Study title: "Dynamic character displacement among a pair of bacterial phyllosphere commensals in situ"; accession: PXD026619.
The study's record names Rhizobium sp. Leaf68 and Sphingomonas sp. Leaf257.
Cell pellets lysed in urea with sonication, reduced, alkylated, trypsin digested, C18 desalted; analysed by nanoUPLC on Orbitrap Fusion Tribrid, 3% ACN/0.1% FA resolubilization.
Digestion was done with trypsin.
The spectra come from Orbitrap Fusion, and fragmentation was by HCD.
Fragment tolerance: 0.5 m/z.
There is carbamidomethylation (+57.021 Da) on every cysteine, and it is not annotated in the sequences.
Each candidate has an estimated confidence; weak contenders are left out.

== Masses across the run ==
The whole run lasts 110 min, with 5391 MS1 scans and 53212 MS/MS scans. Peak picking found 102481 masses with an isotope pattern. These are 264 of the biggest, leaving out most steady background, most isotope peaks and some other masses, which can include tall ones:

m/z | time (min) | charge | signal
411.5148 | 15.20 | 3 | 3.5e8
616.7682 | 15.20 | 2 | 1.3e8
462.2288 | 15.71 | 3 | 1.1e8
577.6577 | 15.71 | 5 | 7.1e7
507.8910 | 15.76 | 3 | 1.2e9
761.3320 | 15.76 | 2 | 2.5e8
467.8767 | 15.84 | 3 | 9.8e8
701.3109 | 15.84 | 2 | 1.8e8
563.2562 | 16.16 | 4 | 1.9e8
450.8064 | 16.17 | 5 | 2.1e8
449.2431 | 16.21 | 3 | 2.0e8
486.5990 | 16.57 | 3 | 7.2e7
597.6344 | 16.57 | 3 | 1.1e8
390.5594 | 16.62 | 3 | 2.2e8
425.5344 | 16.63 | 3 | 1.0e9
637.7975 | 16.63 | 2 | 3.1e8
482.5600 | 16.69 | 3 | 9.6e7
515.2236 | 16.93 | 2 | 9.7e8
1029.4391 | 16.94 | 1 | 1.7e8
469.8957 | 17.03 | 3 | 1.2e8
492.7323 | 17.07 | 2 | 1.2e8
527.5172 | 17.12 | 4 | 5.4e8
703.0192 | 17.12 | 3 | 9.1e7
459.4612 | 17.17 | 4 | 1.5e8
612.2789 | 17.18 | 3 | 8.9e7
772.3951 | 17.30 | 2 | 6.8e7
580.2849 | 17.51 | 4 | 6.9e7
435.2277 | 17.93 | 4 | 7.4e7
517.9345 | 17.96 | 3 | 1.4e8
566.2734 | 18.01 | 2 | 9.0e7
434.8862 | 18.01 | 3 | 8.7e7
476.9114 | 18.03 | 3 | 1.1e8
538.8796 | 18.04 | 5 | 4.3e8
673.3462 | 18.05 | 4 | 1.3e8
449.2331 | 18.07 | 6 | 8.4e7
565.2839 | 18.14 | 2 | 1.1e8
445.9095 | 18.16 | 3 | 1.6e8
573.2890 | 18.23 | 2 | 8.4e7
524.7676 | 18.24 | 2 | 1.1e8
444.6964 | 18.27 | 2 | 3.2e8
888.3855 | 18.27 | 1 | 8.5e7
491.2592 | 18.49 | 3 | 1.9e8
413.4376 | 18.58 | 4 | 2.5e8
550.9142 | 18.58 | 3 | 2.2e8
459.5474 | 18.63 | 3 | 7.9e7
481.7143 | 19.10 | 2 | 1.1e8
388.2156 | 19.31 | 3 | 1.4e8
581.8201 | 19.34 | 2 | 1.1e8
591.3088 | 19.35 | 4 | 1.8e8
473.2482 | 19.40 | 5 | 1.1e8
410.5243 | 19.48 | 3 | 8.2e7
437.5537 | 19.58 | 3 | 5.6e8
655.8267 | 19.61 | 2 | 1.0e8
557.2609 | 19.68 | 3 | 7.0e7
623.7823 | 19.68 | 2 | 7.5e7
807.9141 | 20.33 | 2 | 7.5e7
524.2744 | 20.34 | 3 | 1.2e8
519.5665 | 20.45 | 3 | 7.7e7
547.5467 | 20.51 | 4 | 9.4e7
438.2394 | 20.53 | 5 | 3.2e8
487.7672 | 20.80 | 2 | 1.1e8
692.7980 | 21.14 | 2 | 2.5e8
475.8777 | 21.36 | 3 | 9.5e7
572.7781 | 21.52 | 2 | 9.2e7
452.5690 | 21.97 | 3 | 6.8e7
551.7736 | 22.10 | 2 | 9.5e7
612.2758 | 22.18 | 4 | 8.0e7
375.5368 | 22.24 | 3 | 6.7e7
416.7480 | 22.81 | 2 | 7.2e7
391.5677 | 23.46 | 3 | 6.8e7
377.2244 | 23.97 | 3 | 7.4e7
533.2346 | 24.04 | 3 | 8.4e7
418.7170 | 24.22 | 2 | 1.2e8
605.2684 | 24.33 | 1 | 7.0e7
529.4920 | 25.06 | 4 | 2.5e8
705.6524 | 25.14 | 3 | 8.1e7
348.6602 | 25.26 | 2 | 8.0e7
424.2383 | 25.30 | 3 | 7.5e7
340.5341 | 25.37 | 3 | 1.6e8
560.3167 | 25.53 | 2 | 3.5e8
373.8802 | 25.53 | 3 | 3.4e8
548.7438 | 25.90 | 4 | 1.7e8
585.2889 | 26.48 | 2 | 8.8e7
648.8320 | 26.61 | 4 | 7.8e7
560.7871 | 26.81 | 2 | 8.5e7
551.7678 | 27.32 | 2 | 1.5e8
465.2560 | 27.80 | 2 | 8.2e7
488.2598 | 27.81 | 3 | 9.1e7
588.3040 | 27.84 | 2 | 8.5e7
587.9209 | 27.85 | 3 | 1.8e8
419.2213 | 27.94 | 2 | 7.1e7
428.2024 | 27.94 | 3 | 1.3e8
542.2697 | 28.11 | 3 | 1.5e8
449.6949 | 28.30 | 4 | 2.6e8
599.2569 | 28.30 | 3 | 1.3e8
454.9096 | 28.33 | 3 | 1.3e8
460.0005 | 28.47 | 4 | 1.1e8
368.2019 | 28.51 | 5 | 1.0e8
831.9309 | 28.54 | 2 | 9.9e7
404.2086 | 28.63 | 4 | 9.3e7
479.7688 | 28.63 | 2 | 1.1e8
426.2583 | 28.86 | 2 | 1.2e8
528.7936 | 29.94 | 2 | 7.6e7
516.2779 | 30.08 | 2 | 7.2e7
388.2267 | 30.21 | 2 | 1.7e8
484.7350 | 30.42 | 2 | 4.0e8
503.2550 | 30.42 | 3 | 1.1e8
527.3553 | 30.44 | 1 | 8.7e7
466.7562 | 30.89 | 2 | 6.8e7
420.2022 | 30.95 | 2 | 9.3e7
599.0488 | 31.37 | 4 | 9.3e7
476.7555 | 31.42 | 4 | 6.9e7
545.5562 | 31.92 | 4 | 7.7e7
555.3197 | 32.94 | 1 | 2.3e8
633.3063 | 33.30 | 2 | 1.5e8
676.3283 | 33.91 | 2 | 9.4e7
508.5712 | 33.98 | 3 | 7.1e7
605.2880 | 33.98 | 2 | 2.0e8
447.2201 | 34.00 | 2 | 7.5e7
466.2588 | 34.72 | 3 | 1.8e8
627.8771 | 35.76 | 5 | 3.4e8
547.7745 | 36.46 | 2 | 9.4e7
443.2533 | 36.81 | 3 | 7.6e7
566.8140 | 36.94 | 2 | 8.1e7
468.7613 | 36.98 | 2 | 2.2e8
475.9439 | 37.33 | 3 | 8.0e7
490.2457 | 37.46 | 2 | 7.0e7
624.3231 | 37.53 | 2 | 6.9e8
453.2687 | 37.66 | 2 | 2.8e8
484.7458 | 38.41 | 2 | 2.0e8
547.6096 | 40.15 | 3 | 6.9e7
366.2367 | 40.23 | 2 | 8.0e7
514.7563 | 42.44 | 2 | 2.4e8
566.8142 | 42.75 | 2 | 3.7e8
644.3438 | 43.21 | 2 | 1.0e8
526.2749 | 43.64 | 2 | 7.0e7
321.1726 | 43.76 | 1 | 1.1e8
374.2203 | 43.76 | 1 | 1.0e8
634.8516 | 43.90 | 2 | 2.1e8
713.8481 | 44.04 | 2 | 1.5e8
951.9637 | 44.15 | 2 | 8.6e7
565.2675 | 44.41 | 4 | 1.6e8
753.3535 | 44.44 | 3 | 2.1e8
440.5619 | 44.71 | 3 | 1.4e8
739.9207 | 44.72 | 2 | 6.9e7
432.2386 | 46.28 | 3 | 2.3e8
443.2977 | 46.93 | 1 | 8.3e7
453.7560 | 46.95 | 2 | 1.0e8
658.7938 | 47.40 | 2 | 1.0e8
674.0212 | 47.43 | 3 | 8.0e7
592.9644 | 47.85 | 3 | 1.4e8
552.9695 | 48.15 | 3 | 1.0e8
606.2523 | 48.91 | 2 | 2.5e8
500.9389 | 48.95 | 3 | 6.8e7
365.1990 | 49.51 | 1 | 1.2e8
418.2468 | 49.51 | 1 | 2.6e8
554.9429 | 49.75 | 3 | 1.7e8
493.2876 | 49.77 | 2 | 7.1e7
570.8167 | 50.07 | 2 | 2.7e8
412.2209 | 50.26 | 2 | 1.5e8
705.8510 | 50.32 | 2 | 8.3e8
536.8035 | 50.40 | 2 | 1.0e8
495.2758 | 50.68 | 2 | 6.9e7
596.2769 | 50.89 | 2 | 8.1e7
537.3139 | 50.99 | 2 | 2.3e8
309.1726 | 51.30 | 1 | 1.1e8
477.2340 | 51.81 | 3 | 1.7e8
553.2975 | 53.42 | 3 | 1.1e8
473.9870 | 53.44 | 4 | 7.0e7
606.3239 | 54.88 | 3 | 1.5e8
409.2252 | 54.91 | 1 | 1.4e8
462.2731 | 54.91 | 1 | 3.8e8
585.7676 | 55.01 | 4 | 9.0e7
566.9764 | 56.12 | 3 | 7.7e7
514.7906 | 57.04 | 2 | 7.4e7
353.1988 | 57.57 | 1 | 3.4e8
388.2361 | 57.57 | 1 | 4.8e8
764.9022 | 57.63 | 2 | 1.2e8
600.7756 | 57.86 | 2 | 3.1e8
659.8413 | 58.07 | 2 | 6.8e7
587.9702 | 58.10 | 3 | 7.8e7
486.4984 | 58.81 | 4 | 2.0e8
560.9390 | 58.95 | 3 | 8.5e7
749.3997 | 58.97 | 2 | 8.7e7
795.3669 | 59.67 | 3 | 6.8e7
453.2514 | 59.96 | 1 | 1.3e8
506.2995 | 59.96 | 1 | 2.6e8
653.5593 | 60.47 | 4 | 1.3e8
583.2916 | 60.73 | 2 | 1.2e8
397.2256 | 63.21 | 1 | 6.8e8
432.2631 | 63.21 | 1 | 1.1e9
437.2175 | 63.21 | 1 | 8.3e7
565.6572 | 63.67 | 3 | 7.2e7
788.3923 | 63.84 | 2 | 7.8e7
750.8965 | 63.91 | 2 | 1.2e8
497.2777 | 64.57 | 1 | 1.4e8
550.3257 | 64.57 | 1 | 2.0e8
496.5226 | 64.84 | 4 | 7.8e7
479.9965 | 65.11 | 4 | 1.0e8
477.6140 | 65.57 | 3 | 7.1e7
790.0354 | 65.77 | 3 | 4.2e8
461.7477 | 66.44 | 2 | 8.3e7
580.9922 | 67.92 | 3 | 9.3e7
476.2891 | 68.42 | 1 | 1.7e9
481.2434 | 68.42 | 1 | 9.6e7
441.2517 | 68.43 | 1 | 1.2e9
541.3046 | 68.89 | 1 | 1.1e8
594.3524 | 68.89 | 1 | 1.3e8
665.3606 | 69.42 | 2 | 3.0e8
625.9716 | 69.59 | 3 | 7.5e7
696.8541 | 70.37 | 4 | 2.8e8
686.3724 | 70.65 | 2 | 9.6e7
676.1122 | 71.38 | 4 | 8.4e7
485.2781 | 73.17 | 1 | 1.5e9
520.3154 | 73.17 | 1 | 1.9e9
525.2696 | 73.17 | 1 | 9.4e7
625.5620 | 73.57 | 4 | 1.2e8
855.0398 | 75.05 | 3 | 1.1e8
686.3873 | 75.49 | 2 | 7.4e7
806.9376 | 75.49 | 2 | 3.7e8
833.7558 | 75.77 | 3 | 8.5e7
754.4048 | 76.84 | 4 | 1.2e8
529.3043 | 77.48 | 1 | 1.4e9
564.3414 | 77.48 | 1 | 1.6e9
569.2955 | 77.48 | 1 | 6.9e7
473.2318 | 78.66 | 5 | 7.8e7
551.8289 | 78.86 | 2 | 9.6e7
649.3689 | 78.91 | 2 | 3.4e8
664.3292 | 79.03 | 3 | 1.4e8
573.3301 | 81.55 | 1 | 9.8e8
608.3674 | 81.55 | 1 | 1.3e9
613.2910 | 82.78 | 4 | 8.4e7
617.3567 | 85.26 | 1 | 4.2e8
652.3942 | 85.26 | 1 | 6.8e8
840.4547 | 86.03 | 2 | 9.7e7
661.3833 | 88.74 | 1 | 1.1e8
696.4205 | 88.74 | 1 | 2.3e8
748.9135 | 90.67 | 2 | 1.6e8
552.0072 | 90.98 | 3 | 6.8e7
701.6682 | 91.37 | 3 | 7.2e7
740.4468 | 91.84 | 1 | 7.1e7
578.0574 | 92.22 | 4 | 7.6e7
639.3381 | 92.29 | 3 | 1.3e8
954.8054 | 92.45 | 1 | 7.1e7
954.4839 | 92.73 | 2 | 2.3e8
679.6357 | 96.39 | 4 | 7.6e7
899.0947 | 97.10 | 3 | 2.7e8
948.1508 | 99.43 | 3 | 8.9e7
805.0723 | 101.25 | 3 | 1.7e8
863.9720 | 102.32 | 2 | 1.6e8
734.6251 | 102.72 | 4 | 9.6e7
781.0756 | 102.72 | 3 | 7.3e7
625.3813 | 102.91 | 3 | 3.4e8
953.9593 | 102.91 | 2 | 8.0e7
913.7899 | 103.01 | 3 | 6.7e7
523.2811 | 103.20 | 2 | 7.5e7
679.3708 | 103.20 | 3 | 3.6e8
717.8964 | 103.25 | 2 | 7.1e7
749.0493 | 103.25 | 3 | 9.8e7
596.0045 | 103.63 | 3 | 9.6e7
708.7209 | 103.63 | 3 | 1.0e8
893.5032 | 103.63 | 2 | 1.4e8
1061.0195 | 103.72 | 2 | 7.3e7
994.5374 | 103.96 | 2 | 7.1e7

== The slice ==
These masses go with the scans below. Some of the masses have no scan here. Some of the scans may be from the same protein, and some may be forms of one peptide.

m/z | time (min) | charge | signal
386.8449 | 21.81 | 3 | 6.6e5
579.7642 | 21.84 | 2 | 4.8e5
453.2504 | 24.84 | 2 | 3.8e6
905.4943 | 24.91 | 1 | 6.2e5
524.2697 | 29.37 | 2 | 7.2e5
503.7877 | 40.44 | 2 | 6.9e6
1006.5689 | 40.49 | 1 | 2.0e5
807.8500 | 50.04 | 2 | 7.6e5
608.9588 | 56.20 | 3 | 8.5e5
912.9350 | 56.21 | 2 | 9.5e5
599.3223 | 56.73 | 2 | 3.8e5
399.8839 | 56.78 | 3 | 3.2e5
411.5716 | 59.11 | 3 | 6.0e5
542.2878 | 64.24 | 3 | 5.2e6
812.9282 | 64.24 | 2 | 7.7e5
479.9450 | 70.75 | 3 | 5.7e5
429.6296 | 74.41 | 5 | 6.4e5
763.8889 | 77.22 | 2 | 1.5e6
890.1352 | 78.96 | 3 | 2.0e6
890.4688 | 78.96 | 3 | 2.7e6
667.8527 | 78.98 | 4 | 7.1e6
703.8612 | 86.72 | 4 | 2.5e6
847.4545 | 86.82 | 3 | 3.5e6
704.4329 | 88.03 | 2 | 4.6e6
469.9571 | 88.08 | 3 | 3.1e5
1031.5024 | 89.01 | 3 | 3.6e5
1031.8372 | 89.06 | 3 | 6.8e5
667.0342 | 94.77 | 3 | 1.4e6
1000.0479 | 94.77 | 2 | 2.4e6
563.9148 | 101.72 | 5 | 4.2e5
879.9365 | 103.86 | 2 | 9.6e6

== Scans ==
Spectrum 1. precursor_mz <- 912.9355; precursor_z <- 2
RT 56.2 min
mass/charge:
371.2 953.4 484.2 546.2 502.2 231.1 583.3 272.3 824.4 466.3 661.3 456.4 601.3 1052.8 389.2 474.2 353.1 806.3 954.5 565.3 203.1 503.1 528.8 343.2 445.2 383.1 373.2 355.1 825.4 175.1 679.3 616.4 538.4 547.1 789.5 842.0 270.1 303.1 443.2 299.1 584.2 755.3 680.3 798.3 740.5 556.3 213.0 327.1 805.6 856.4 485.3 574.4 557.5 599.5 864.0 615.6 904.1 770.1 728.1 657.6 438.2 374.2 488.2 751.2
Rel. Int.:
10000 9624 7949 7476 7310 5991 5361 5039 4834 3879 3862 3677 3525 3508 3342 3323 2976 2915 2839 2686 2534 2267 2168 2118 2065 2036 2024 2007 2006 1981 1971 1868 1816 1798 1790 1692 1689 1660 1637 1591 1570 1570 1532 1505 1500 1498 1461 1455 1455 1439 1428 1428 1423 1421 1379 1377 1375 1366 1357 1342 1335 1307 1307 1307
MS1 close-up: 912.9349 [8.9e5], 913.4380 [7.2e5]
Identified fragments:
175.1: y1 +R
303.1: y2 +Q
374.2: y3 +A
445.2: y4 +A
546.2: y5 +T
661.3: y6 +D
824.4: y7 +Y
953.4: y8 +E
231.1: b2 +TE
389.2: b4 +TG
502.2: b5 +L
601.3: b6 +V
806.3: y7-H2O
213.0: b2-H2O
371.2: b4-H2O
484.2: b5-H2O
583.3: b6-H2O
755.3: b8-H2O
203.1: a2
474.2: a5
904.1: precursor-H2O 2+
485.3: b5-H2O iso1
503.1: b5 iso1
547.1: y5 iso1
584.2: b6-H2O iso1
825.4: y7 iso1
954.5: y8 iso1
Candidate peptides:
* TETGLVGDVEYDTAAQR	0.99
Protein: Bifunctional protein FolD (folD, A0ABU5LR89, Sphingomonas sanguinis)

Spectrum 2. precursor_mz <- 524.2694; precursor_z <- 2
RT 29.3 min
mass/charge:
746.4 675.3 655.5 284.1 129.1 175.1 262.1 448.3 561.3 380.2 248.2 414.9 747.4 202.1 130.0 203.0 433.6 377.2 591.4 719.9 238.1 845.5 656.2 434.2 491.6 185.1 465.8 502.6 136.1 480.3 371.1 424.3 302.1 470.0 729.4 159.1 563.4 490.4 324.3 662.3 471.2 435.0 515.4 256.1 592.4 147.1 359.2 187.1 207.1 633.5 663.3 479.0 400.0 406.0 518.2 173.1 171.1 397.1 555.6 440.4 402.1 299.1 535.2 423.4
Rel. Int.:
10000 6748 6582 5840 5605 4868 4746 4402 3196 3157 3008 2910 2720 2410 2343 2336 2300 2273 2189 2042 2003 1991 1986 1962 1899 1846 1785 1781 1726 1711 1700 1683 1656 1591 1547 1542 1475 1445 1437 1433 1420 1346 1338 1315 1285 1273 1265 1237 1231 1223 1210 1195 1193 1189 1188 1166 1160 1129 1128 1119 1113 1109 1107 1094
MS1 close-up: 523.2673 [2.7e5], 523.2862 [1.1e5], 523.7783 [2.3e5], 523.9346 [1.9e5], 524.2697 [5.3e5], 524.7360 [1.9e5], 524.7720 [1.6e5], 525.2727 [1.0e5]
Identified fragments:
147.1: y1 +K
248.2: y2 +T
377.2: y3 +E
448.3: y4 +A
561.3: y5 +I
675.3: y6 +N
746.4: y7 +A
845.5: y8 +V
423.4: y8 2+
203.0: b2 +DS
302.1: b3 +V
129.1: y1-H2O
359.2: y3-H2O
729.4: y7-NH3
185.1: b2-H2O
284.1: b3-H2O
175.1: a2
515.4: precursor-H2O 2+
747.4: y7 iso1
Candidate peptides:
* DSVANIAETK	0.99
Protein: Flavin reductase family protein (N4G62_04135, A0ABU5LNC9, Sphingomonas sanguinis)

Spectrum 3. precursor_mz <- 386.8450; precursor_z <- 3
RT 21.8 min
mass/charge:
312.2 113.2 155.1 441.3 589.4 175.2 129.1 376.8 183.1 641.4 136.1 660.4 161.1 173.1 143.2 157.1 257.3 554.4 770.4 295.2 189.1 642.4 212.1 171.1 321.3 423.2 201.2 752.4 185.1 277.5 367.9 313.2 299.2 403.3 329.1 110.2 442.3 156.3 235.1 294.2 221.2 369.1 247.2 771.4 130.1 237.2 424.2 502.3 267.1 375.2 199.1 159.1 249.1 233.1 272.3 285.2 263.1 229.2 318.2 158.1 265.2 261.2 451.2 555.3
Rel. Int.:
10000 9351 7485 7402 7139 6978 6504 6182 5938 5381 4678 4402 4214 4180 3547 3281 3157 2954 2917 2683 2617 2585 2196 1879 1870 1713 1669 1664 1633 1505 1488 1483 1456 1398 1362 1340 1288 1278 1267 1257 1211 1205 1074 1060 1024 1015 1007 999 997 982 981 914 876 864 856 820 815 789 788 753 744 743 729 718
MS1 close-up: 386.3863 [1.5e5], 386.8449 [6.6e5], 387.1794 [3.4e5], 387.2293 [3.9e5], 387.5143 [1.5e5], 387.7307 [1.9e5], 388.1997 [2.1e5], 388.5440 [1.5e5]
Identified fragments:
175.2: y1 +R
312.2: y2 +H
441.3: y3 +E
221.2: y3 2+
554.4: y4 +I
641.4: y5 +S
321.3: y5 2+
770.4: y6 +E
451.2: y7 2+ +M
201.2: b2 +EA
157.1: y1-H2O
423.2: y3-H2O
183.1: b2-H2O
173.1: a2
294.2: y2-H2O or b6-H2O 2+
110.2: Imm-H
442.3: y3 iso1
555.3: y4 iso1
642.4: y5 iso1
771.4: y6 iso1
Candidate peptides:
* EAGMESIEHR	0.99
Protein: Bifunctional protein FolD (folD, A0ABU5LR89, Sphingomonas sanguinis)

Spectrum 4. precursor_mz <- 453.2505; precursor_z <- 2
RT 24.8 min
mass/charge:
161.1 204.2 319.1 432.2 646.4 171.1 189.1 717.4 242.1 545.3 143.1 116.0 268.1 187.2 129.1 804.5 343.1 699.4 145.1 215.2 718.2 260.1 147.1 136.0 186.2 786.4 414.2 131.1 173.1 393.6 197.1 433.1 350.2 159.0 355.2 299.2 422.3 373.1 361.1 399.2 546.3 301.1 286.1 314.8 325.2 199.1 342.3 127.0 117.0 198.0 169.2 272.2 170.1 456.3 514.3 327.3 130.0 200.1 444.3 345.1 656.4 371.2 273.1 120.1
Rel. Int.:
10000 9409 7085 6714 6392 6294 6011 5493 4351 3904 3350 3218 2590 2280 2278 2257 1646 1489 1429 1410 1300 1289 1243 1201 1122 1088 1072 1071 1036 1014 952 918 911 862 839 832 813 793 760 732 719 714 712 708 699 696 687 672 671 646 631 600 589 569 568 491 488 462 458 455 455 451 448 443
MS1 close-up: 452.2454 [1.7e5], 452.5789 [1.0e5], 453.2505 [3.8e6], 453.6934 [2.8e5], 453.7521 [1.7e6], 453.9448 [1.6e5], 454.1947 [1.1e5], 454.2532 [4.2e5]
Identified fragments:
147.1: y1 +K
204.2: y2 +G
319.1: y3 +D
432.2: y4 +I
545.3: y5 +I
646.4: y6 +T
717.4: y7 +A
804.5: y8 +S
189.1: b2 +TS
260.1: b3 +A
361.1: b4 +T
129.1: y1-H2O
186.2: y2-H2O
187.2: y2-NH3
301.1: y3-H2O
699.4: y7-H2O
786.4: y8-H2O
171.1: b2-H2O
242.1: b3-H2O
343.1: b4-H2O
456.3: b5-H2O
161.1: a2
444.3: precursor-H2O 2+
433.1: y4 iso1
546.3: y5 iso1
718.2: y7 iso1
Candidate peptides:
* TSATIIDGK	0.99
Protein: Bifunctional protein FolD (folD, A0ABU5LR89, Sphingomonas sanguinis)

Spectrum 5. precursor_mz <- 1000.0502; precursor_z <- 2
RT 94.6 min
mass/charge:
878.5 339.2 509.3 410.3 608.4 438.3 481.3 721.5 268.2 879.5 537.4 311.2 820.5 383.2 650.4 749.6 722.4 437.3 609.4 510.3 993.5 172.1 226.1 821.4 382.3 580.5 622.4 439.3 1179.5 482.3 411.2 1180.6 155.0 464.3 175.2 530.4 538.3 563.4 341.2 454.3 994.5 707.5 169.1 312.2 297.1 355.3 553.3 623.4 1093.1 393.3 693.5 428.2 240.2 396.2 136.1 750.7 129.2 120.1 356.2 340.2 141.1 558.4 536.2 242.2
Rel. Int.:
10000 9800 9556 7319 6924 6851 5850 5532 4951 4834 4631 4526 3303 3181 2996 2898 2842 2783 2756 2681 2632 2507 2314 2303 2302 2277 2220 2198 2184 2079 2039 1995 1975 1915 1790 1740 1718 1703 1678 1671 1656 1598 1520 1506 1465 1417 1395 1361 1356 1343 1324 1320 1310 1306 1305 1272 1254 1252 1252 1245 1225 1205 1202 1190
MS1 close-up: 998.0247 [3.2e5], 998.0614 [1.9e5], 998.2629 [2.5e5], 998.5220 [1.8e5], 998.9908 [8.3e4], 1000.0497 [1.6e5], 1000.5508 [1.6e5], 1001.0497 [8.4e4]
Identified fragments:
175.2: y1 +R
437.3: y3 +YV
536.2: y4 +V
623.4: y5 +S
878.5: y8 +PAS
993.5: y9 +D
1179.5: y11 +GE
169.1: b2 +AP
226.1: b3 +G
339.2: b4 +L
410.3: b5 +A
509.3: b6 +V
608.4: b7 +V
721.5: b8 +L
820.5: b9 +V
141.1: a2
311.2: a4
382.3: a5
481.3: a6
580.5: a7
693.5: a8
136.1: Imm-Y
411.2: b5 iso1
510.3: b6 iso1
609.4: b7 iso1
722.4: b8 iso1
879.5: y8 iso1
994.5: y9 iso1
1180.6: y11 iso1
Candidate peptides:
* APGLAVVLVGEDPASSVYVR	0.99
Protein: Bifunctional protein FolD (folD, A0ABU5LR89, Sphingomonas sanguinis)

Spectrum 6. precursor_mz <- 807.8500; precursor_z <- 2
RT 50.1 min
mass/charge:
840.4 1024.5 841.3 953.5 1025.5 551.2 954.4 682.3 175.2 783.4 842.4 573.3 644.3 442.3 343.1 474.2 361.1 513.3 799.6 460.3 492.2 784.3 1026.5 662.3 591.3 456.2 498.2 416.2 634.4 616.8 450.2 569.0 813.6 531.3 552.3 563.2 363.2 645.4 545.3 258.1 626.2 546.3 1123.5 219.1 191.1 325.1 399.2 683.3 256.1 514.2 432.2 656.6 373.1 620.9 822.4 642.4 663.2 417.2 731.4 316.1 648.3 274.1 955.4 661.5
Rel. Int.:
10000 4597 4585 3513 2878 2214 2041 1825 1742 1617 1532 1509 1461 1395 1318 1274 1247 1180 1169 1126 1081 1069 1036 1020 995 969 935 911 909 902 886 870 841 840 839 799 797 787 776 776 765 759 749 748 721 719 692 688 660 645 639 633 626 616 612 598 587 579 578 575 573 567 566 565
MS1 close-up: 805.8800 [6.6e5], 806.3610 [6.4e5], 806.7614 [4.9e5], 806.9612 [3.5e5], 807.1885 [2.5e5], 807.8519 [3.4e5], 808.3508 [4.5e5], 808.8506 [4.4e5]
Identified fragments:
175.2: y1 +R
450.2: y3 +CD
551.2: y4 +T
682.3: y5 +M
783.4: y6 +T
840.4: y7 +G
953.5: y8 +L
1024.5: y9 +A
1123.5: y10 +V
219.1: b2 +MS
363.2: b4 +GS
492.2: b5 +E
591.3: b6 +V
662.3: b7 +A
432.2: y3-H2O
822.4: y7-H2O
258.1: b3-H2O
474.2: b5-H2O
573.3: b6-H2O
644.3: b7-H2O
191.1: a2
563.2: a6
552.3: y4 iso1
645.4: b7-H2O iso1
683.3: y5 iso1
841.3: y7 iso1
954.4: y8 iso1
1025.5: y9 iso1
Candidate peptides:
* MSGSEVALGTMTCDR	0.99
Protein: Spermidine synthase (HKX05_02795, A0A7Y7UQK1, Sphingomonas sanguinis)

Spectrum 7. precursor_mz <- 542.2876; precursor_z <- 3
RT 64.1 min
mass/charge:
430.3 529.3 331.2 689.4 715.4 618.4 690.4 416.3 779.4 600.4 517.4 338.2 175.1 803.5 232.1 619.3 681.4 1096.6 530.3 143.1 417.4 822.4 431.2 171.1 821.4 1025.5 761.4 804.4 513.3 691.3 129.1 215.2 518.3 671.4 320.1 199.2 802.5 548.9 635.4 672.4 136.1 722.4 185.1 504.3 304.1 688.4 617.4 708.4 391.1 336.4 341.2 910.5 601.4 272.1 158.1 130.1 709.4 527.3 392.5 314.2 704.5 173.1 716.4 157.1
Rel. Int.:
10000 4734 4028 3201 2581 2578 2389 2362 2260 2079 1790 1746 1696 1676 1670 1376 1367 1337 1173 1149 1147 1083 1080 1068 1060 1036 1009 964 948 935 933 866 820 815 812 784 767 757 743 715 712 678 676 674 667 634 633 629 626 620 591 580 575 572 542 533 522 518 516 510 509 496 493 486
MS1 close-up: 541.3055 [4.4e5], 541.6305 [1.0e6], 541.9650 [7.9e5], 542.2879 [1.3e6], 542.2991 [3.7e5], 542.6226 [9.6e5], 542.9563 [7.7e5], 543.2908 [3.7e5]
Identified fragments:
175.1: y1 +R
232.1: y2 +G
331.2: y3 +V
430.3: y4 +V
529.3: y5 +V
600.4: y6 +A
715.4: y7 +D
338.2: b3 +SIH
635.4: b6 +PSL
722.4: b7 +S
779.4: b8 +G
910.5: b9 +M
1025.5: b10 +D
513.3: b10 2+
1096.6: b11 +A
548.9: b11 2+
157.1: y1-H2O
158.1: y1-NH3
314.2: y3-NH3
320.1: b3-H2O
617.4: b6-H2O
761.4: b8-H2O
688.4: b14-H2O 2+
173.1: a2
431.2: y4 iso1
530.3: y5 iso1
601.4: y6 iso1
716.4: y7 iso1
Candidate peptides:
* SIHPSLSGMDAVVVGR	0.99
Protein: Bifunctional protein FolD (folD, A0ABU5LR89, Sphingomonas sanguinis)

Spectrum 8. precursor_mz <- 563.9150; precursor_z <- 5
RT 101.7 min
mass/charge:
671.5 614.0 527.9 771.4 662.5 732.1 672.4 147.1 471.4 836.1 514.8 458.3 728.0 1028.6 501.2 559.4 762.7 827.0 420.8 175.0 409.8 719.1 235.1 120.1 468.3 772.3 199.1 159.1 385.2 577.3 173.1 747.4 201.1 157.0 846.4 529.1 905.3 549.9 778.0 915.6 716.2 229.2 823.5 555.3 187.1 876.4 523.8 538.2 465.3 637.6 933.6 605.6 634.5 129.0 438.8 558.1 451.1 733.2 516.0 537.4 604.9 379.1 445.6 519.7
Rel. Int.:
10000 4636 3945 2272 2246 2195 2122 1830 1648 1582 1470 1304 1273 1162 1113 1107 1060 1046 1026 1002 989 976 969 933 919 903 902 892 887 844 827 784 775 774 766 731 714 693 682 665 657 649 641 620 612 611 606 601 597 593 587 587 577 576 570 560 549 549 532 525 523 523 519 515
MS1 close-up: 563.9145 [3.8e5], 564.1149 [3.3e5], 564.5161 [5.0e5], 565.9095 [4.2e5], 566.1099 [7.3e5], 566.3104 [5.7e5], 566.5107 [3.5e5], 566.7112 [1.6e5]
Identified fragments: -
Candidate peptides: unknown

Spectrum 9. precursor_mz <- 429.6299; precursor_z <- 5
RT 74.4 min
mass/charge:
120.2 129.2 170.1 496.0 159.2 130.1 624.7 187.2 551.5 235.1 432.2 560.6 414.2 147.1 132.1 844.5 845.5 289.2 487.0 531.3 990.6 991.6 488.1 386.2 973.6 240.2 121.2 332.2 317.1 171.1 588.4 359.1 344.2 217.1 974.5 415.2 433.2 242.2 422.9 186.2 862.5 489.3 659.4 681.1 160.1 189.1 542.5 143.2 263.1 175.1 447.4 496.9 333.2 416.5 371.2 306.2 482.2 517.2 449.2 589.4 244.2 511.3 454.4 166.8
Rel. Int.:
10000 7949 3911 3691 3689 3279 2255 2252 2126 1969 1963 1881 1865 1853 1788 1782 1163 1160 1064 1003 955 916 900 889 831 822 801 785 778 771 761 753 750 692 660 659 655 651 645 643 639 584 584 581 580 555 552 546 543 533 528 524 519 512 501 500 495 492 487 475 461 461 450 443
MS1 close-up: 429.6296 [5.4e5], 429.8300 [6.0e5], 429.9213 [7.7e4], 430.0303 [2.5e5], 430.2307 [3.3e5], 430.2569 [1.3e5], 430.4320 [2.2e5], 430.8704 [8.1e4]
Identified fragments: -
Candidate peptides: no confident match

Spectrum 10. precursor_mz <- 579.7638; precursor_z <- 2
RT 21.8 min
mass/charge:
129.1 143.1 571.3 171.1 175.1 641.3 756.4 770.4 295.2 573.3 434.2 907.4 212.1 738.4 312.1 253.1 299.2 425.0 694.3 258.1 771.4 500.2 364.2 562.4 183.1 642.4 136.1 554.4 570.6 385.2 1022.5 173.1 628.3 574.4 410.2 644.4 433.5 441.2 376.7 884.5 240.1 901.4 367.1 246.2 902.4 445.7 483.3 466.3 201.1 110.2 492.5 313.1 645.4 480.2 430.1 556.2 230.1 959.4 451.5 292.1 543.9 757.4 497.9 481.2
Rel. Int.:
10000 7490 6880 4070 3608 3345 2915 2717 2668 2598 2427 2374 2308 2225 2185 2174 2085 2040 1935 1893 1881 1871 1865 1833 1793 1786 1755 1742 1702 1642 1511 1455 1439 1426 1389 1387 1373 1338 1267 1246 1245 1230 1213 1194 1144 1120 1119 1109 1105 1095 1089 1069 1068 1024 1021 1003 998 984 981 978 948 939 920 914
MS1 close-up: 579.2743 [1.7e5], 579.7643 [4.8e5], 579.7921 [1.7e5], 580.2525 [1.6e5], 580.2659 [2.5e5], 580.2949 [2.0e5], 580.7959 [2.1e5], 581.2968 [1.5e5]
Same neutral mass as scan 3, in a different charge state and at about the same time. Recurring here: that scan's b2, y1, y2, y3, y4, y5 and y6.
Identified fragments:
175.1: y1 +R
312.1: y2 +H
441.2: y3 +E
554.4: y4 +I
641.3: y5 +S
770.4: y6 +E
901.4: y7 +M
201.1: b2 +EA
258.1: b3 +G
295.2: y2-NH3
183.1: b2-H2O
240.1: b3-H2O
500.2: b5-H2O
173.1: a2
230.1: a3
110.2: Imm-H
642.4: y5 iso1
Candidate peptides:
* EAGMESIEHR	0.99
Protein: Bifunctional protein FolD (folD, A0ABU5LR89, Sphingomonas sanguinis)

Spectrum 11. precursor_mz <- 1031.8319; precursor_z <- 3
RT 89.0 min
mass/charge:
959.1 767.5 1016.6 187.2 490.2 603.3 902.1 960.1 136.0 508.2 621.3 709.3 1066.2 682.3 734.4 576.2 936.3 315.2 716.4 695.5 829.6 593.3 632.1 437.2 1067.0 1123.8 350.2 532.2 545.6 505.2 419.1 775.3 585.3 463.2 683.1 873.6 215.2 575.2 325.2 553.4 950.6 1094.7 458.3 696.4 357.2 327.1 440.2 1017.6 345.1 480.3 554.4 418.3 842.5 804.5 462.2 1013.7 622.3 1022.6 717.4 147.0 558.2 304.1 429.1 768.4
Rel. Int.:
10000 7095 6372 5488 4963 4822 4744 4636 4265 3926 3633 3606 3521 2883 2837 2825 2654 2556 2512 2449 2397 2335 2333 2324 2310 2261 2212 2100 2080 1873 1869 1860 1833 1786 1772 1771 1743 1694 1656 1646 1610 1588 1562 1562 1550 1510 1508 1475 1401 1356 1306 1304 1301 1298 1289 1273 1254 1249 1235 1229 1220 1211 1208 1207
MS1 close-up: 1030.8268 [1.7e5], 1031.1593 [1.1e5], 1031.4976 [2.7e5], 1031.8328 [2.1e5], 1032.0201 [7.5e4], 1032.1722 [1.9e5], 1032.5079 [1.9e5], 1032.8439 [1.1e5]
Identified fragments:
709.3: y6
632.1: y11 2+
767.5: y14 2+ +GLT
873.6: y16 2+ +PD
902.1: y17 2+ +G
437.2: b4
508.2: b5 +A
621.3: b6 +I
734.4: b7 +L
419.1: b4-H2O
490.2: b5-H2O
603.3: b6-H2O
716.4: b7-H2O
829.6: b8-H2O
480.3: a5
593.3: a6
136.0: Imm-Y
622.3: b6 iso1
717.4: b7-H2O iso1
Candidate peptides:
* GTYDAILLDVDN[Deamidated]GPDGLTRPANDGLYSNR	0.80
Protein: Spermidine synthase (HKX05_02795, A0A7Y7UQK1, Sphingomonas sanguinis), if the peptide is right

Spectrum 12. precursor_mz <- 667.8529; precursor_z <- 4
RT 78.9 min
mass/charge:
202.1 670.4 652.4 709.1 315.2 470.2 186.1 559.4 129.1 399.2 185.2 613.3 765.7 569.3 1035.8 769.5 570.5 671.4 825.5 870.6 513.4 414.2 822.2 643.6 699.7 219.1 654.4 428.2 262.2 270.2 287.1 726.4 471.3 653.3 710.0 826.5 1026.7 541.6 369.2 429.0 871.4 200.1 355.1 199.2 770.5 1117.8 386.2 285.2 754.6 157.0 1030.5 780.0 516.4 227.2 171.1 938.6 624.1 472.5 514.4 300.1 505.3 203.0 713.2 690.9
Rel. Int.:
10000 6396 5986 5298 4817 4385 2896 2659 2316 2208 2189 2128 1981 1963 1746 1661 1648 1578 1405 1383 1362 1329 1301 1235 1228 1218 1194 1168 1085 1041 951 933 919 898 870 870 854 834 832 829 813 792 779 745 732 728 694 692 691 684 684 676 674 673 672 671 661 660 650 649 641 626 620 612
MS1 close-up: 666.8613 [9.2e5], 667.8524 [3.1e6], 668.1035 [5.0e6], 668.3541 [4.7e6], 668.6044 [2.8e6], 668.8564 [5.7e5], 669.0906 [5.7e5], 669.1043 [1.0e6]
Identified fragments:
262.2: y2 +SR
399.2: y3 +H
200.1: y3 2+
470.2: y4 +A
569.3: y5 +V
285.2: y5 2+
670.4: y6 +T
769.5: y7 +V
870.6: y8 +T
1030.5: y9 +C
559.4: y10 2+ +S
652.4: y12 2+ +GE
709.1: y13 2+ +L
765.7: y14 2+ +L
822.2: y15 2+ +L
1035.8: y19 2+
202.1: b2 +SN
315.2: b3 +I
300.1: b6 2+ +VGK
287.1: a3
386.2: a4
414.2: b4 or b8 2+
1026.7: b10 or y19-H2O 2+
671.4: y6 iso1
770.5: y7 iso1
871.4: y8 iso1
Candidate peptides:
* SNIVGKPMAQLLLGESCTVTVAHSR	0.99
Protein: Bifunctional protein FolD (folD, A0ABU5LR89, Sphingomonas sanguinis)

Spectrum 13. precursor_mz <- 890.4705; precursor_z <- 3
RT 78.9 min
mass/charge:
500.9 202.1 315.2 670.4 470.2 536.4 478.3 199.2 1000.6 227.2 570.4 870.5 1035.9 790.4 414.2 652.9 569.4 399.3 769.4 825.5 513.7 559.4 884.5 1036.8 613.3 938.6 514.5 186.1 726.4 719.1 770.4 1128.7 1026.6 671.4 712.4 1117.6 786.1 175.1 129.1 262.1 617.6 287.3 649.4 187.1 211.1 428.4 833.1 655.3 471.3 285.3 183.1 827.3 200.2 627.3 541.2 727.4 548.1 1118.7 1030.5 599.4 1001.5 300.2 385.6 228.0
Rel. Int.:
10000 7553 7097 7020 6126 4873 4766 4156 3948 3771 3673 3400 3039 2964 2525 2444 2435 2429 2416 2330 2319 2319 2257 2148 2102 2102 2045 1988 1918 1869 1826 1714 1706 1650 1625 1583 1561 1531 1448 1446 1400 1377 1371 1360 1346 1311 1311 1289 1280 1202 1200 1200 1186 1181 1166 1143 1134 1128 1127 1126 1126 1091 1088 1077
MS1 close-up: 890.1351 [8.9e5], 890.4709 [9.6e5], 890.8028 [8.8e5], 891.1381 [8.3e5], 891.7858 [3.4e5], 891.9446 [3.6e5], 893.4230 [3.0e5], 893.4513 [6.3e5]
Identified fragments:
175.1: y1 +R
262.1: y2 +S
399.3: y3 +H
470.2: y4 +A
569.4: y5 +V
285.3: y5 2+
670.4: y6 +T
769.4: y7 +V
870.5: y8 +T
1030.5: y9 +C
1117.6: y10 +S
559.4: y10 2+
1035.9: y19 2+
202.1: b2 +SN
315.2: b3 +I
414.2: b4 +V
599.4: b6 +GK
300.2: b6 2+
827.3: b8 +PM
1026.6: b10 +AQ
570.4: b11 2+ +L
287.3: a3
884.5: precursor-H2O 3+
671.4: y6 iso1
1118.7: y10 iso1
Candidate peptides:
* SNIVGKPMAQLLLGESCTVTVAHSR selected as M+1	0.99
Protein: Bifunctional protein FolD (folD, A0ABU5LR89, Sphingomonas sanguinis)

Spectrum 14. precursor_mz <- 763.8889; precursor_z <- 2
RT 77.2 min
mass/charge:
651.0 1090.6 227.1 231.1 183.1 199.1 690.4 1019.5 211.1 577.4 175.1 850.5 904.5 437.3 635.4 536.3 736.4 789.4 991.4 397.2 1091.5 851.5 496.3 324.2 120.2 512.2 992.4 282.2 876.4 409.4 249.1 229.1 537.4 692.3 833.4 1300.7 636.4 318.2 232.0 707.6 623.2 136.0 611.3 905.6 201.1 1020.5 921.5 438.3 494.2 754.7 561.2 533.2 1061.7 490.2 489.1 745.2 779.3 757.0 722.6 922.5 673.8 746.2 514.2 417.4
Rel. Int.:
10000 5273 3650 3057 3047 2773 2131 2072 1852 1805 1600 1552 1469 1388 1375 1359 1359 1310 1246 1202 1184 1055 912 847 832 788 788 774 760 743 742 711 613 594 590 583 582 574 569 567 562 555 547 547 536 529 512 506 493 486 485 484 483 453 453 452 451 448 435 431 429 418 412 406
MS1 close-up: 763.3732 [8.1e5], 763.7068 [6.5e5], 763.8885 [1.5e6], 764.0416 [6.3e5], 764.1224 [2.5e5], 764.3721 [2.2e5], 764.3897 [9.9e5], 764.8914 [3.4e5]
Identified fragments:
175.1: y1 +R
577.4: y5
690.4: y6 +L
789.4: y7 +V
904.5: y8 +D
1019.5: y9 +D
1090.6: y10 +A
1300.7: y12 +PI
651.0: y12 2+
227.1: b2 +PE
324.2: b3 +P
437.3: b4 +I
623.2: b6 +AD
199.1: a2
409.4: a4
438.3: b4 iso1
905.6: y8 iso1
1020.5: y9 iso1
1091.5: y10 iso1
Candidate peptides:
* PEPIADDVLSSVER	0.99
Protein: Uncharacterized protein (N4G62_05790, A0ABU5LNM5, Sphingomonas sanguinis)

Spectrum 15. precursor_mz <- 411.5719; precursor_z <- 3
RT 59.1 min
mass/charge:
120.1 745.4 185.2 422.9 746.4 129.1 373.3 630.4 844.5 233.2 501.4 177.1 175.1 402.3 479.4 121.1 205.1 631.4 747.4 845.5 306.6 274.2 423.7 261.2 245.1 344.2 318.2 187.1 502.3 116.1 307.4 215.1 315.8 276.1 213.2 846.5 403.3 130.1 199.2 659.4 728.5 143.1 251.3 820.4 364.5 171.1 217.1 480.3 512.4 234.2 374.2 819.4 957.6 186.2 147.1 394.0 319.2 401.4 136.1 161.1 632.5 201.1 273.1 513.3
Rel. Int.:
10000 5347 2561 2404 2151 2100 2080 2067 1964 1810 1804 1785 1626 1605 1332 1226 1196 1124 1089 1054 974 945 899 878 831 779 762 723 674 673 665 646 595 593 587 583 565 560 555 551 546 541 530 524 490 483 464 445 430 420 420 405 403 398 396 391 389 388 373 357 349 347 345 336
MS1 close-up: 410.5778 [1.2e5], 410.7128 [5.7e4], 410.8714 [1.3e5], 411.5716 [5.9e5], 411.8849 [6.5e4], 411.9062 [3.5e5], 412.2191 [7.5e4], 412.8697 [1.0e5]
Identified fragments:
175.1: y1 +R
274.2: y2 +V
402.3: y3 +K
501.4: y4 +V
251.3: y4 2+
630.4: y5 +E
315.8: y5 2+
745.4: y6 +D
373.3: y6 2+
844.5: y7 +V
422.9: y7 2+
957.6: y8 +L
479.4: y8 2+
129.1: b2 +AG
276.1: b3 +F
245.1: b5 2+ +LV
728.5: y6-NH3
120.1: Imm-F
403.3: y3 iso1
502.3: y4 iso1
631.4: y5 iso1
746.4: y6 iso1
845.5: y7 iso1
Candidate peptides:
* AGFLVDEVKVR	0.99
Protein: Spermidine synthase (HKX05_02795, A0A7Y7UQK1, Sphingomonas sanguinis)

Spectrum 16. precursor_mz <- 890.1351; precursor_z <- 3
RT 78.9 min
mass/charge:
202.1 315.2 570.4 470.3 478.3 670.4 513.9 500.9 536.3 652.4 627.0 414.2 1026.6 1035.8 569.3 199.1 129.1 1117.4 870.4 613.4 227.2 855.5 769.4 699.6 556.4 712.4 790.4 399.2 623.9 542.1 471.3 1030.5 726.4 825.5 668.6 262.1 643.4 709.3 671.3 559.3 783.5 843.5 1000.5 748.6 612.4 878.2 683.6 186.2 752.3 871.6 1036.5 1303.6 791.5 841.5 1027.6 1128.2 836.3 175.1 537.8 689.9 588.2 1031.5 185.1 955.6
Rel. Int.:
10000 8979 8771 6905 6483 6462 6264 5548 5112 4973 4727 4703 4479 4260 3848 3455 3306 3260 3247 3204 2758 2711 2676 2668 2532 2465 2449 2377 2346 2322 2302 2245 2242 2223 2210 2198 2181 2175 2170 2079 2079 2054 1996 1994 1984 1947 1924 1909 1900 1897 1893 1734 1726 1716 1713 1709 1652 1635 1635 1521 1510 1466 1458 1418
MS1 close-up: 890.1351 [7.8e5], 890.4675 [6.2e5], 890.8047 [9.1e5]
Same neutral mass as scan 12, in a different charge state and at about the same time. Shared peaks include scan 12's y6, y7, y8, y9, y10 2+, y12 2+, y13 2+ and y19 2+.
Identified fragments:
175.1: y1 +R
262.1: y2 +S
399.2: y3 +H
470.3: y4 +A
569.3: y5 +V
670.4: y6 +T
769.4: y7 +V
870.4: y8 +T
1030.5: y9 +C
1117.4: y10 +S
559.3: y10 2+
623.9: y11 2+ +E
1303.6: y12 +G
652.4: y12 2+
709.3: y13 2+ +L
1035.8: y19 2+
1128.2: y21 2+ +GK
202.1: b2 +SN
315.2: b3 +I
1026.6: b10
513.9: b10 2+
570.4: b11 2+ +L
627.0: b12 2+ +L
683.6: b13 2+ +L
712.4: b14 2+ +G
643.4: y12-H2O 2+
185.1: b2-NH3
414.2: b4 or b8 2+
671.3: y6 iso1
1027.6: b10 iso1
1031.5: y9 iso1
Candidate peptides:
* SNIVGKPMAQLLLGESCTVTVAHSR	0.99
Protein: Bifunctional protein FolD (folD, A0ABU5LR89, Sphingomonas sanguinis)

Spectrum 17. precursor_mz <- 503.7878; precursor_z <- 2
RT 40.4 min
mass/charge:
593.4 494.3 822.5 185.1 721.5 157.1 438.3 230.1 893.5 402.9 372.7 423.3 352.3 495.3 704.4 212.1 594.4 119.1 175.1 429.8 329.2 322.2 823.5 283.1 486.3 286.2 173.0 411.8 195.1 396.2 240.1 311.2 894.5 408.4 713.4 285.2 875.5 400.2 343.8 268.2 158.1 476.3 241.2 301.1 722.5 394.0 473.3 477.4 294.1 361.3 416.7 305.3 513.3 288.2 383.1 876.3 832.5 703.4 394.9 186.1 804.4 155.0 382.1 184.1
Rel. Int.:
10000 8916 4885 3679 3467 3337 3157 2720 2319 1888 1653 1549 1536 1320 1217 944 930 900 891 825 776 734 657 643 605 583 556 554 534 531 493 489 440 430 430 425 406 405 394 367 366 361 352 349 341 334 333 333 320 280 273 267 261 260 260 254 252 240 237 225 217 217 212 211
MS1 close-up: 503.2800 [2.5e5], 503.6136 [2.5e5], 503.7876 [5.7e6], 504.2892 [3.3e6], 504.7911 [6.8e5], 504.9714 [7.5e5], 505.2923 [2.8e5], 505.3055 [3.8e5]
Identified fragments:
175.1: y1 +R
322.2: y2 +F
423.3: y3 +T
494.3: y4 +A
593.4: y5 +V
721.5: y6 +Q
822.5: y7 +T
411.8: y7 2+
893.5: y8 +A
185.1: b2 +IA
286.2: b3 +T
513.3: b5 +QV
832.5: b8 +ATF
476.3: y4-H2O
703.4: y6-H2O
704.4: y6-NH3
352.3: y6-H2O 2+
402.9: y7-H2O 2+
875.5: y8-H2O
438.3: y8-H2O 2+
268.2: b3-H2O
396.2: b4-H2O
157.1: a2 or y1-H2O
495.3: y4 iso1
594.4: y5 iso1
722.5: y6 iso1
823.5: y7 iso1
876.3: y8-H2O iso1
894.5: y8 iso1
Candidate peptides:
* IATQVATFR	0.99
Protein: Bifunctional protein FolD (folD, A0ABU5LR89, Sphingomonas sanguinis)

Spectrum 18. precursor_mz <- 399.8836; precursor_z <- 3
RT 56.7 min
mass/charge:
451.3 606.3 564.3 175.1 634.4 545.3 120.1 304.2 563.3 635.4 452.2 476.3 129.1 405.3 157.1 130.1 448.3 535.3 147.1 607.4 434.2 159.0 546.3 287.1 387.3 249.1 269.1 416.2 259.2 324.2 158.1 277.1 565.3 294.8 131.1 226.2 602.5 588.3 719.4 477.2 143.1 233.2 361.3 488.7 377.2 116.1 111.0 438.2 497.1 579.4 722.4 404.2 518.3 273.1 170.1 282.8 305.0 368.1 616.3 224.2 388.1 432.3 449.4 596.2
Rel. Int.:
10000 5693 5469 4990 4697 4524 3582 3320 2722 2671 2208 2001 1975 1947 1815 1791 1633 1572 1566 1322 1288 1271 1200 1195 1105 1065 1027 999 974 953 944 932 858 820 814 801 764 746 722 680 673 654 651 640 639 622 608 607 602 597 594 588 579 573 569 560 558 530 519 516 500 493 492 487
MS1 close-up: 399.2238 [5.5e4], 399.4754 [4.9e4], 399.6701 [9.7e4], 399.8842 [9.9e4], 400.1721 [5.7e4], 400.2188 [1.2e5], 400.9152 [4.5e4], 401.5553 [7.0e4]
Identified fragments:
175.1: y1 +R
451.3: y3 +FE
226.2: y3 2+
564.3: y4 +L
722.4: y6 +SA
405.3: b3 +RFT
476.3: b4 +A
563.3: b5 +S
634.4: b6 +A
157.1: y1-H2O
434.2: y3-NH3
387.3: b3-H2O
545.3: b5-H2O
129.1: a1
377.2: a3
287.1: b2-NH3 or y2-NH3
304.2: y2 or b2
120.1: Imm-F
452.2: y3 iso1
477.2: b4 iso1
546.3: b5-H2O iso1
565.3: y4 iso1
Candidate peptides:
* RFTASALFER	0.99
Protein: WYL domain-containing protein (N4G62_00850, A0ABU5LKW9, Sphingomonas sanguinis)

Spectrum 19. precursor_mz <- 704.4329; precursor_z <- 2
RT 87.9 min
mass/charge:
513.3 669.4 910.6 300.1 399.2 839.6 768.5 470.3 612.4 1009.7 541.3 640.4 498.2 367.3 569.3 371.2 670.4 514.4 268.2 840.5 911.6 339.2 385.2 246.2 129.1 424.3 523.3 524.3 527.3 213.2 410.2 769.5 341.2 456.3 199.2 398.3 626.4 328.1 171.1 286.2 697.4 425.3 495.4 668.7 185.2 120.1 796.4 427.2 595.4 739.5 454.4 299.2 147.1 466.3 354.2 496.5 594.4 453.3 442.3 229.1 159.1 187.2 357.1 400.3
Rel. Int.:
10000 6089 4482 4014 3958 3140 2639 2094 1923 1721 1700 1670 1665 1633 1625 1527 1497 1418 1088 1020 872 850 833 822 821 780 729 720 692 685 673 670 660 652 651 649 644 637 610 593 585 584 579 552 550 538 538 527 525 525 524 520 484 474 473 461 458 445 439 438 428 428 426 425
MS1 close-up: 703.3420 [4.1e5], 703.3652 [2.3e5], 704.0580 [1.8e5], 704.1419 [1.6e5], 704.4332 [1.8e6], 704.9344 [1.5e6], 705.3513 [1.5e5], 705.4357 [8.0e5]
Identified fragments:
147.1: y1 +K
246.2: y2 +V
513.3: y5 +PGL
612.4: y6 +V
669.4: y7 +G
768.5: y8 +V
839.6: y9 +A
910.6: y10 +A
1009.7: y11 +V
187.2: b2 +AD
300.1: b3 +I
399.2: b4 +V
498.2: b5 +V
569.3: b6 +A
640.4: b7 +A
739.5: b8 +V
796.4: b9 +G
129.1: y1-H2O
229.1: y2-NH3
341.2: y3-H2O
398.3: y4-H2O
495.4: y5-H2O
594.4: y6-H2O
595.4: y6-NH3
159.1: a2
371.2: a4
470.3: a5
541.3: a6
400.3: b4 iso1
514.4: y5 iso1
670.4: y7 iso1
769.5: y8 iso1
840.5: y9 iso1
911.6: y10 iso1
Candidate peptides:
* ADIVVAAVGVPGLVK	0.99
Protein: Bifunctional protein FolD (folD, A0ABU5LR89, Sphingomonas sanguinis)

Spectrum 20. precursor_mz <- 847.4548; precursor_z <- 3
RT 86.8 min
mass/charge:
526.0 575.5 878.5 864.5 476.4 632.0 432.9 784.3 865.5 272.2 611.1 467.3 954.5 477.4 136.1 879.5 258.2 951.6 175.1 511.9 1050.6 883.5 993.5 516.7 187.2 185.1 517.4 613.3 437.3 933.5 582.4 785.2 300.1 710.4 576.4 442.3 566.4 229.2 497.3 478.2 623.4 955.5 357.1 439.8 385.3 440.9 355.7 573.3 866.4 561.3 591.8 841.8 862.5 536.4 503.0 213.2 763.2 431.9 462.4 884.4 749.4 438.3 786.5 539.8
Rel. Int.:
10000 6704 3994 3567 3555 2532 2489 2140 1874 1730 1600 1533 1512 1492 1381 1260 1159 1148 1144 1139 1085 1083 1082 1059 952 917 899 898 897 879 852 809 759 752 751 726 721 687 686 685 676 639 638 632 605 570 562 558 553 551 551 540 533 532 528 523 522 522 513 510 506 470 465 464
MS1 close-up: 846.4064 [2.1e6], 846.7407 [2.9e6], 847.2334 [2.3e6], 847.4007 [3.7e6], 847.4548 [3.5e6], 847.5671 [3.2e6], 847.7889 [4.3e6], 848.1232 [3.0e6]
Compared with scan 5, this peptide measures about 541.26 Da heavier. Recurring here: scan 5's y1, y3, y4, y5, y8 and y9. Moved by the same mass: scan 5's b5 to 951.6 (b10 here), b6 to 1050.6 (b11 here).
Identified fragments:
175.1: y1 +R
437.3: y3 +YV
536.4: y4 +V
623.4: y5 +S
878.5: y8 +PAS
439.8: y8 2+
993.5: y9 +D
497.3: y9 2+
258.2: b2 +EQ
613.3: b6
951.6: b10
476.4: b10 2+
1050.6: b11 +V
526.0: b11 2+
575.5: b12 2+ +V
632.0: b13 2+ +L
786.5: y15-H2O 2+
749.4: b8-H2O
862.5: b9-H2O
933.5: b10-H2O
566.4: b12-H2O 2+
136.1: Imm-Y
879.5: y8 iso1
Candidate peptides:
* EQAGRAPGLAVVLVGEDPASSVYVR	0.99
Protein: Bifunctional protein FolD (folD, A0ABU5LR89, Sphingomonas sanguinis)

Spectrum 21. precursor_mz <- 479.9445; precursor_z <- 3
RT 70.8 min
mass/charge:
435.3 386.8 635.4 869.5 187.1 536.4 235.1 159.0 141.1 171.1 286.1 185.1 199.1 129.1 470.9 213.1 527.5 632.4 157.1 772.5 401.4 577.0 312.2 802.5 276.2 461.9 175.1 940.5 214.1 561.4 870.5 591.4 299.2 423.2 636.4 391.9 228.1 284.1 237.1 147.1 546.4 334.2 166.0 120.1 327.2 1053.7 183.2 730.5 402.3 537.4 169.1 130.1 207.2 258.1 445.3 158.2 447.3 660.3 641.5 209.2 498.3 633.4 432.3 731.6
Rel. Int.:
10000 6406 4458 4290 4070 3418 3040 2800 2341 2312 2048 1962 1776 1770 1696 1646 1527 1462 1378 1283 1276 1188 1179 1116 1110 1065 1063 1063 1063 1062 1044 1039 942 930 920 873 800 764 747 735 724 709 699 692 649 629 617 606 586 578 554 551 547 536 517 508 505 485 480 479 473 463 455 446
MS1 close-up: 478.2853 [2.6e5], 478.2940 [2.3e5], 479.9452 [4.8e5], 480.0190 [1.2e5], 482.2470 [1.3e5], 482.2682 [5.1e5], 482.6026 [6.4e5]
Identified fragments:
175.1: y1 +R
276.2: y2 +T
423.2: y3 +F
536.4: y4 +I
635.4: y5 +V
772.5: y6 +H
386.8: y6 2+
869.5: y7 +P
435.3: y7 2+
940.5: y8 +A
470.9: y8 2+
1053.7: y9 +L
527.5: y9 2+
577.0: y10 2+ +V
187.1: b2 +GE
286.1: b3 +V
498.3: b5 +VL
632.4: b12 2+
157.1: y1-H2O
461.9: y8-H2O 2+
169.1: b2-H2O
159.0: a2
120.1: Imm-F
537.4: y4 iso1
636.4: y5 iso1
870.5: y7 iso1
Candidate peptides:
* GEVVLAPHVIFTR	0.99
Protein: WYL domain-containing protein (N4G62_00850, A0ABU5LKW9, Sphingomonas sanguinis)

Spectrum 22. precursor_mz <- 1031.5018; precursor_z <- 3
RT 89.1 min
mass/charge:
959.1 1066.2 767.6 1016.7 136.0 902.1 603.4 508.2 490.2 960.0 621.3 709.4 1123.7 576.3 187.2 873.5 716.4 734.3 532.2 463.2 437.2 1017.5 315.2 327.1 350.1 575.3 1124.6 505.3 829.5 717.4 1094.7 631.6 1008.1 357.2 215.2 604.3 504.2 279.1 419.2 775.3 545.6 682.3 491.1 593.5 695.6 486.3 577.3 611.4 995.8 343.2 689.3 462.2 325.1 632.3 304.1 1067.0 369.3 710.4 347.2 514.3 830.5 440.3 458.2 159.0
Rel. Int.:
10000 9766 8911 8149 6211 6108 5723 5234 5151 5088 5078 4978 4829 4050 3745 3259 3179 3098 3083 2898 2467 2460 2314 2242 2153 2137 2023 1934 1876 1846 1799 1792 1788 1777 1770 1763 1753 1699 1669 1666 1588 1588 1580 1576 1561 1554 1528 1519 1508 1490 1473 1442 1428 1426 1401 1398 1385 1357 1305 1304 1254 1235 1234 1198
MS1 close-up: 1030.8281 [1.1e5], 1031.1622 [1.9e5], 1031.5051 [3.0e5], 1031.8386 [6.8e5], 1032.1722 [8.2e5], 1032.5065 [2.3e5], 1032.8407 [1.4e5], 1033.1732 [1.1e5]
Identified fragments:
709.4: y6
505.3: y9 2+ +AND
682.3: y12 2+ +TRP
767.6: y14 2+ +GL
873.5: y16 2+ +PD
902.1: y17 2+ +G
959.1: y18 2+ +N
1016.7: y19 2+ +D
1066.2: y20 2+ +V
1123.7: y21 2+ +D
159.0: b2 +GT
437.2: b4 +YD
508.2: b5 +A
621.3: b6 +I
734.3: b7 +L
304.1: b3-H2O
419.2: b4-H2O
490.2: b5-H2O
716.4: b7-H2O
829.5: b8-H2O
136.0: Imm-Y
491.1: b5-H2O iso1
710.4: y6 iso1
717.4: b7-H2O iso1
830.5: b8-H2O iso1
Candidate peptides:
* GTYDAILLDVDNGPDGLTRPANDGLYSNR	0.99
Protein: Spermidine synthase (HKX05_02795, A0A7Y7UQK1, Sphingomonas sanguinis)

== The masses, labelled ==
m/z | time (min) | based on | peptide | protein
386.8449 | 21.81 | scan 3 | EAGMESIEHR | folD
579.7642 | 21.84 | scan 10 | EAGMESIEHR | folD
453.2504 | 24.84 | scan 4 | TSATIIDGK | folD
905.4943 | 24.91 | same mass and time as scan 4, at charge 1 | TSATIIDGK | folD
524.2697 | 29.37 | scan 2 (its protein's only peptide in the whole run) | DSVANIAETK | Flavin reductase family protein (A0ABU5LNC9) (rests on one peptide)
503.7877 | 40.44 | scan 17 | IATQVATFR | folD
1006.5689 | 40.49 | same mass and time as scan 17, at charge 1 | IATQVATFR | folD
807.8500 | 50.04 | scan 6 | MSGSEVALGTMTCDR | Spermidine synthase (A0A7Y7UQK1)
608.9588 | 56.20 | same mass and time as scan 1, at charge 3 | TETGLVGDVEYDTAAQR | folD
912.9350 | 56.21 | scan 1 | TETGLVGDVEYDTAAQR | folD
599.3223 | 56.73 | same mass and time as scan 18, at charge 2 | RFTASALFER | WYL domain-containing protein (A0ABU5LKW9)
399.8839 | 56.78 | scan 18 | RFTASALFER | WYL domain-containing protein (A0ABU5LKW9)
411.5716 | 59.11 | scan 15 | AGFLVDEVKVR | Spermidine synthase (A0A7Y7UQK1)
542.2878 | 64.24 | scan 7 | SIHPSLSGMDAVVVGR | folD
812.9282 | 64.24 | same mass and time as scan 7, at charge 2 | SIHPSLSGMDAVVVGR | folD
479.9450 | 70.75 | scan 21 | GEVVLAPHVIFTR | WYL domain-containing protein (A0ABU5LKW9)
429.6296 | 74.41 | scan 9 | unknown | -
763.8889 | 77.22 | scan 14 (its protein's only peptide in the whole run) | PEPIADDVLSSVER | Uncharacterized protein (A0ABU5LNM5) (rests on one peptide)
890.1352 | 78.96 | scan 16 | SNIVGKPMAQLLLGESCTVTVAHSR | folD
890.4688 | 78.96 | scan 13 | SNIVGKPMAQLLLGESCTVTVAHSR selected as M+1 | folD
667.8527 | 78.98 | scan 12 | SNIVGKPMAQLLLGESCTVTVAHSR | folD
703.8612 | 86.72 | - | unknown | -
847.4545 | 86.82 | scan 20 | EQAGRAPGLAVVLVGEDPASSVYVR | folD
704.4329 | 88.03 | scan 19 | ADIVVAAVGVPGLVK | folD
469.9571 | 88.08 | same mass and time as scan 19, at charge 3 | ADIVVAAVGVPGLVK | folD
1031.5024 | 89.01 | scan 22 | GTYDAILLDVDNGPDGLTRPANDGLYSNR | Spermidine synthase (A0A7Y7UQK1)
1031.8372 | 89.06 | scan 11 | GTYDAILLDVDN[Deamidated]GPDGLTRPANDGLYSNR (uncertain) | Spermidine synthase (A0A7Y7UQK1), if the peptide is right
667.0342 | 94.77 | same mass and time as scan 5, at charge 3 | APGLAVVLVGEDPASSVYVR | folD
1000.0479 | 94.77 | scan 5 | APGLAVVLVGEDPASSVYVR | folD
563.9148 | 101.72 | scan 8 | unknown | -
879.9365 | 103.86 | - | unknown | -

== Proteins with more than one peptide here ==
- Scans 1, 3, 4, 5, 7, 10, 12, 13, 16, 17, 19 and 20: 9 peptides of Bifunctional protein FolD (folD, A0ABU5LR89, Sphingomonas sanguinis). These scans cover residues 2-10, 20-53, 61-70, 153-193, 204-218 and 236-252 of its 292 residues.
- Scans 6, 15 and 22: 3 peptides of Spermidine synthase (HKX05_02795, A0A7Y7UQK1, Sphingomonas sanguinis). These scans cover residues 41-55, 134-162 and 195-205 of its 223 residues. Scan 11 may belong here too.
- Scans 18 and 21: 2 peptides of WYL domain-containing protein (N4G62_00850, A0ABU5LKW9, Sphingomonas sanguinis). These scans cover residues 36-48 and 88-97 of its 113 residues.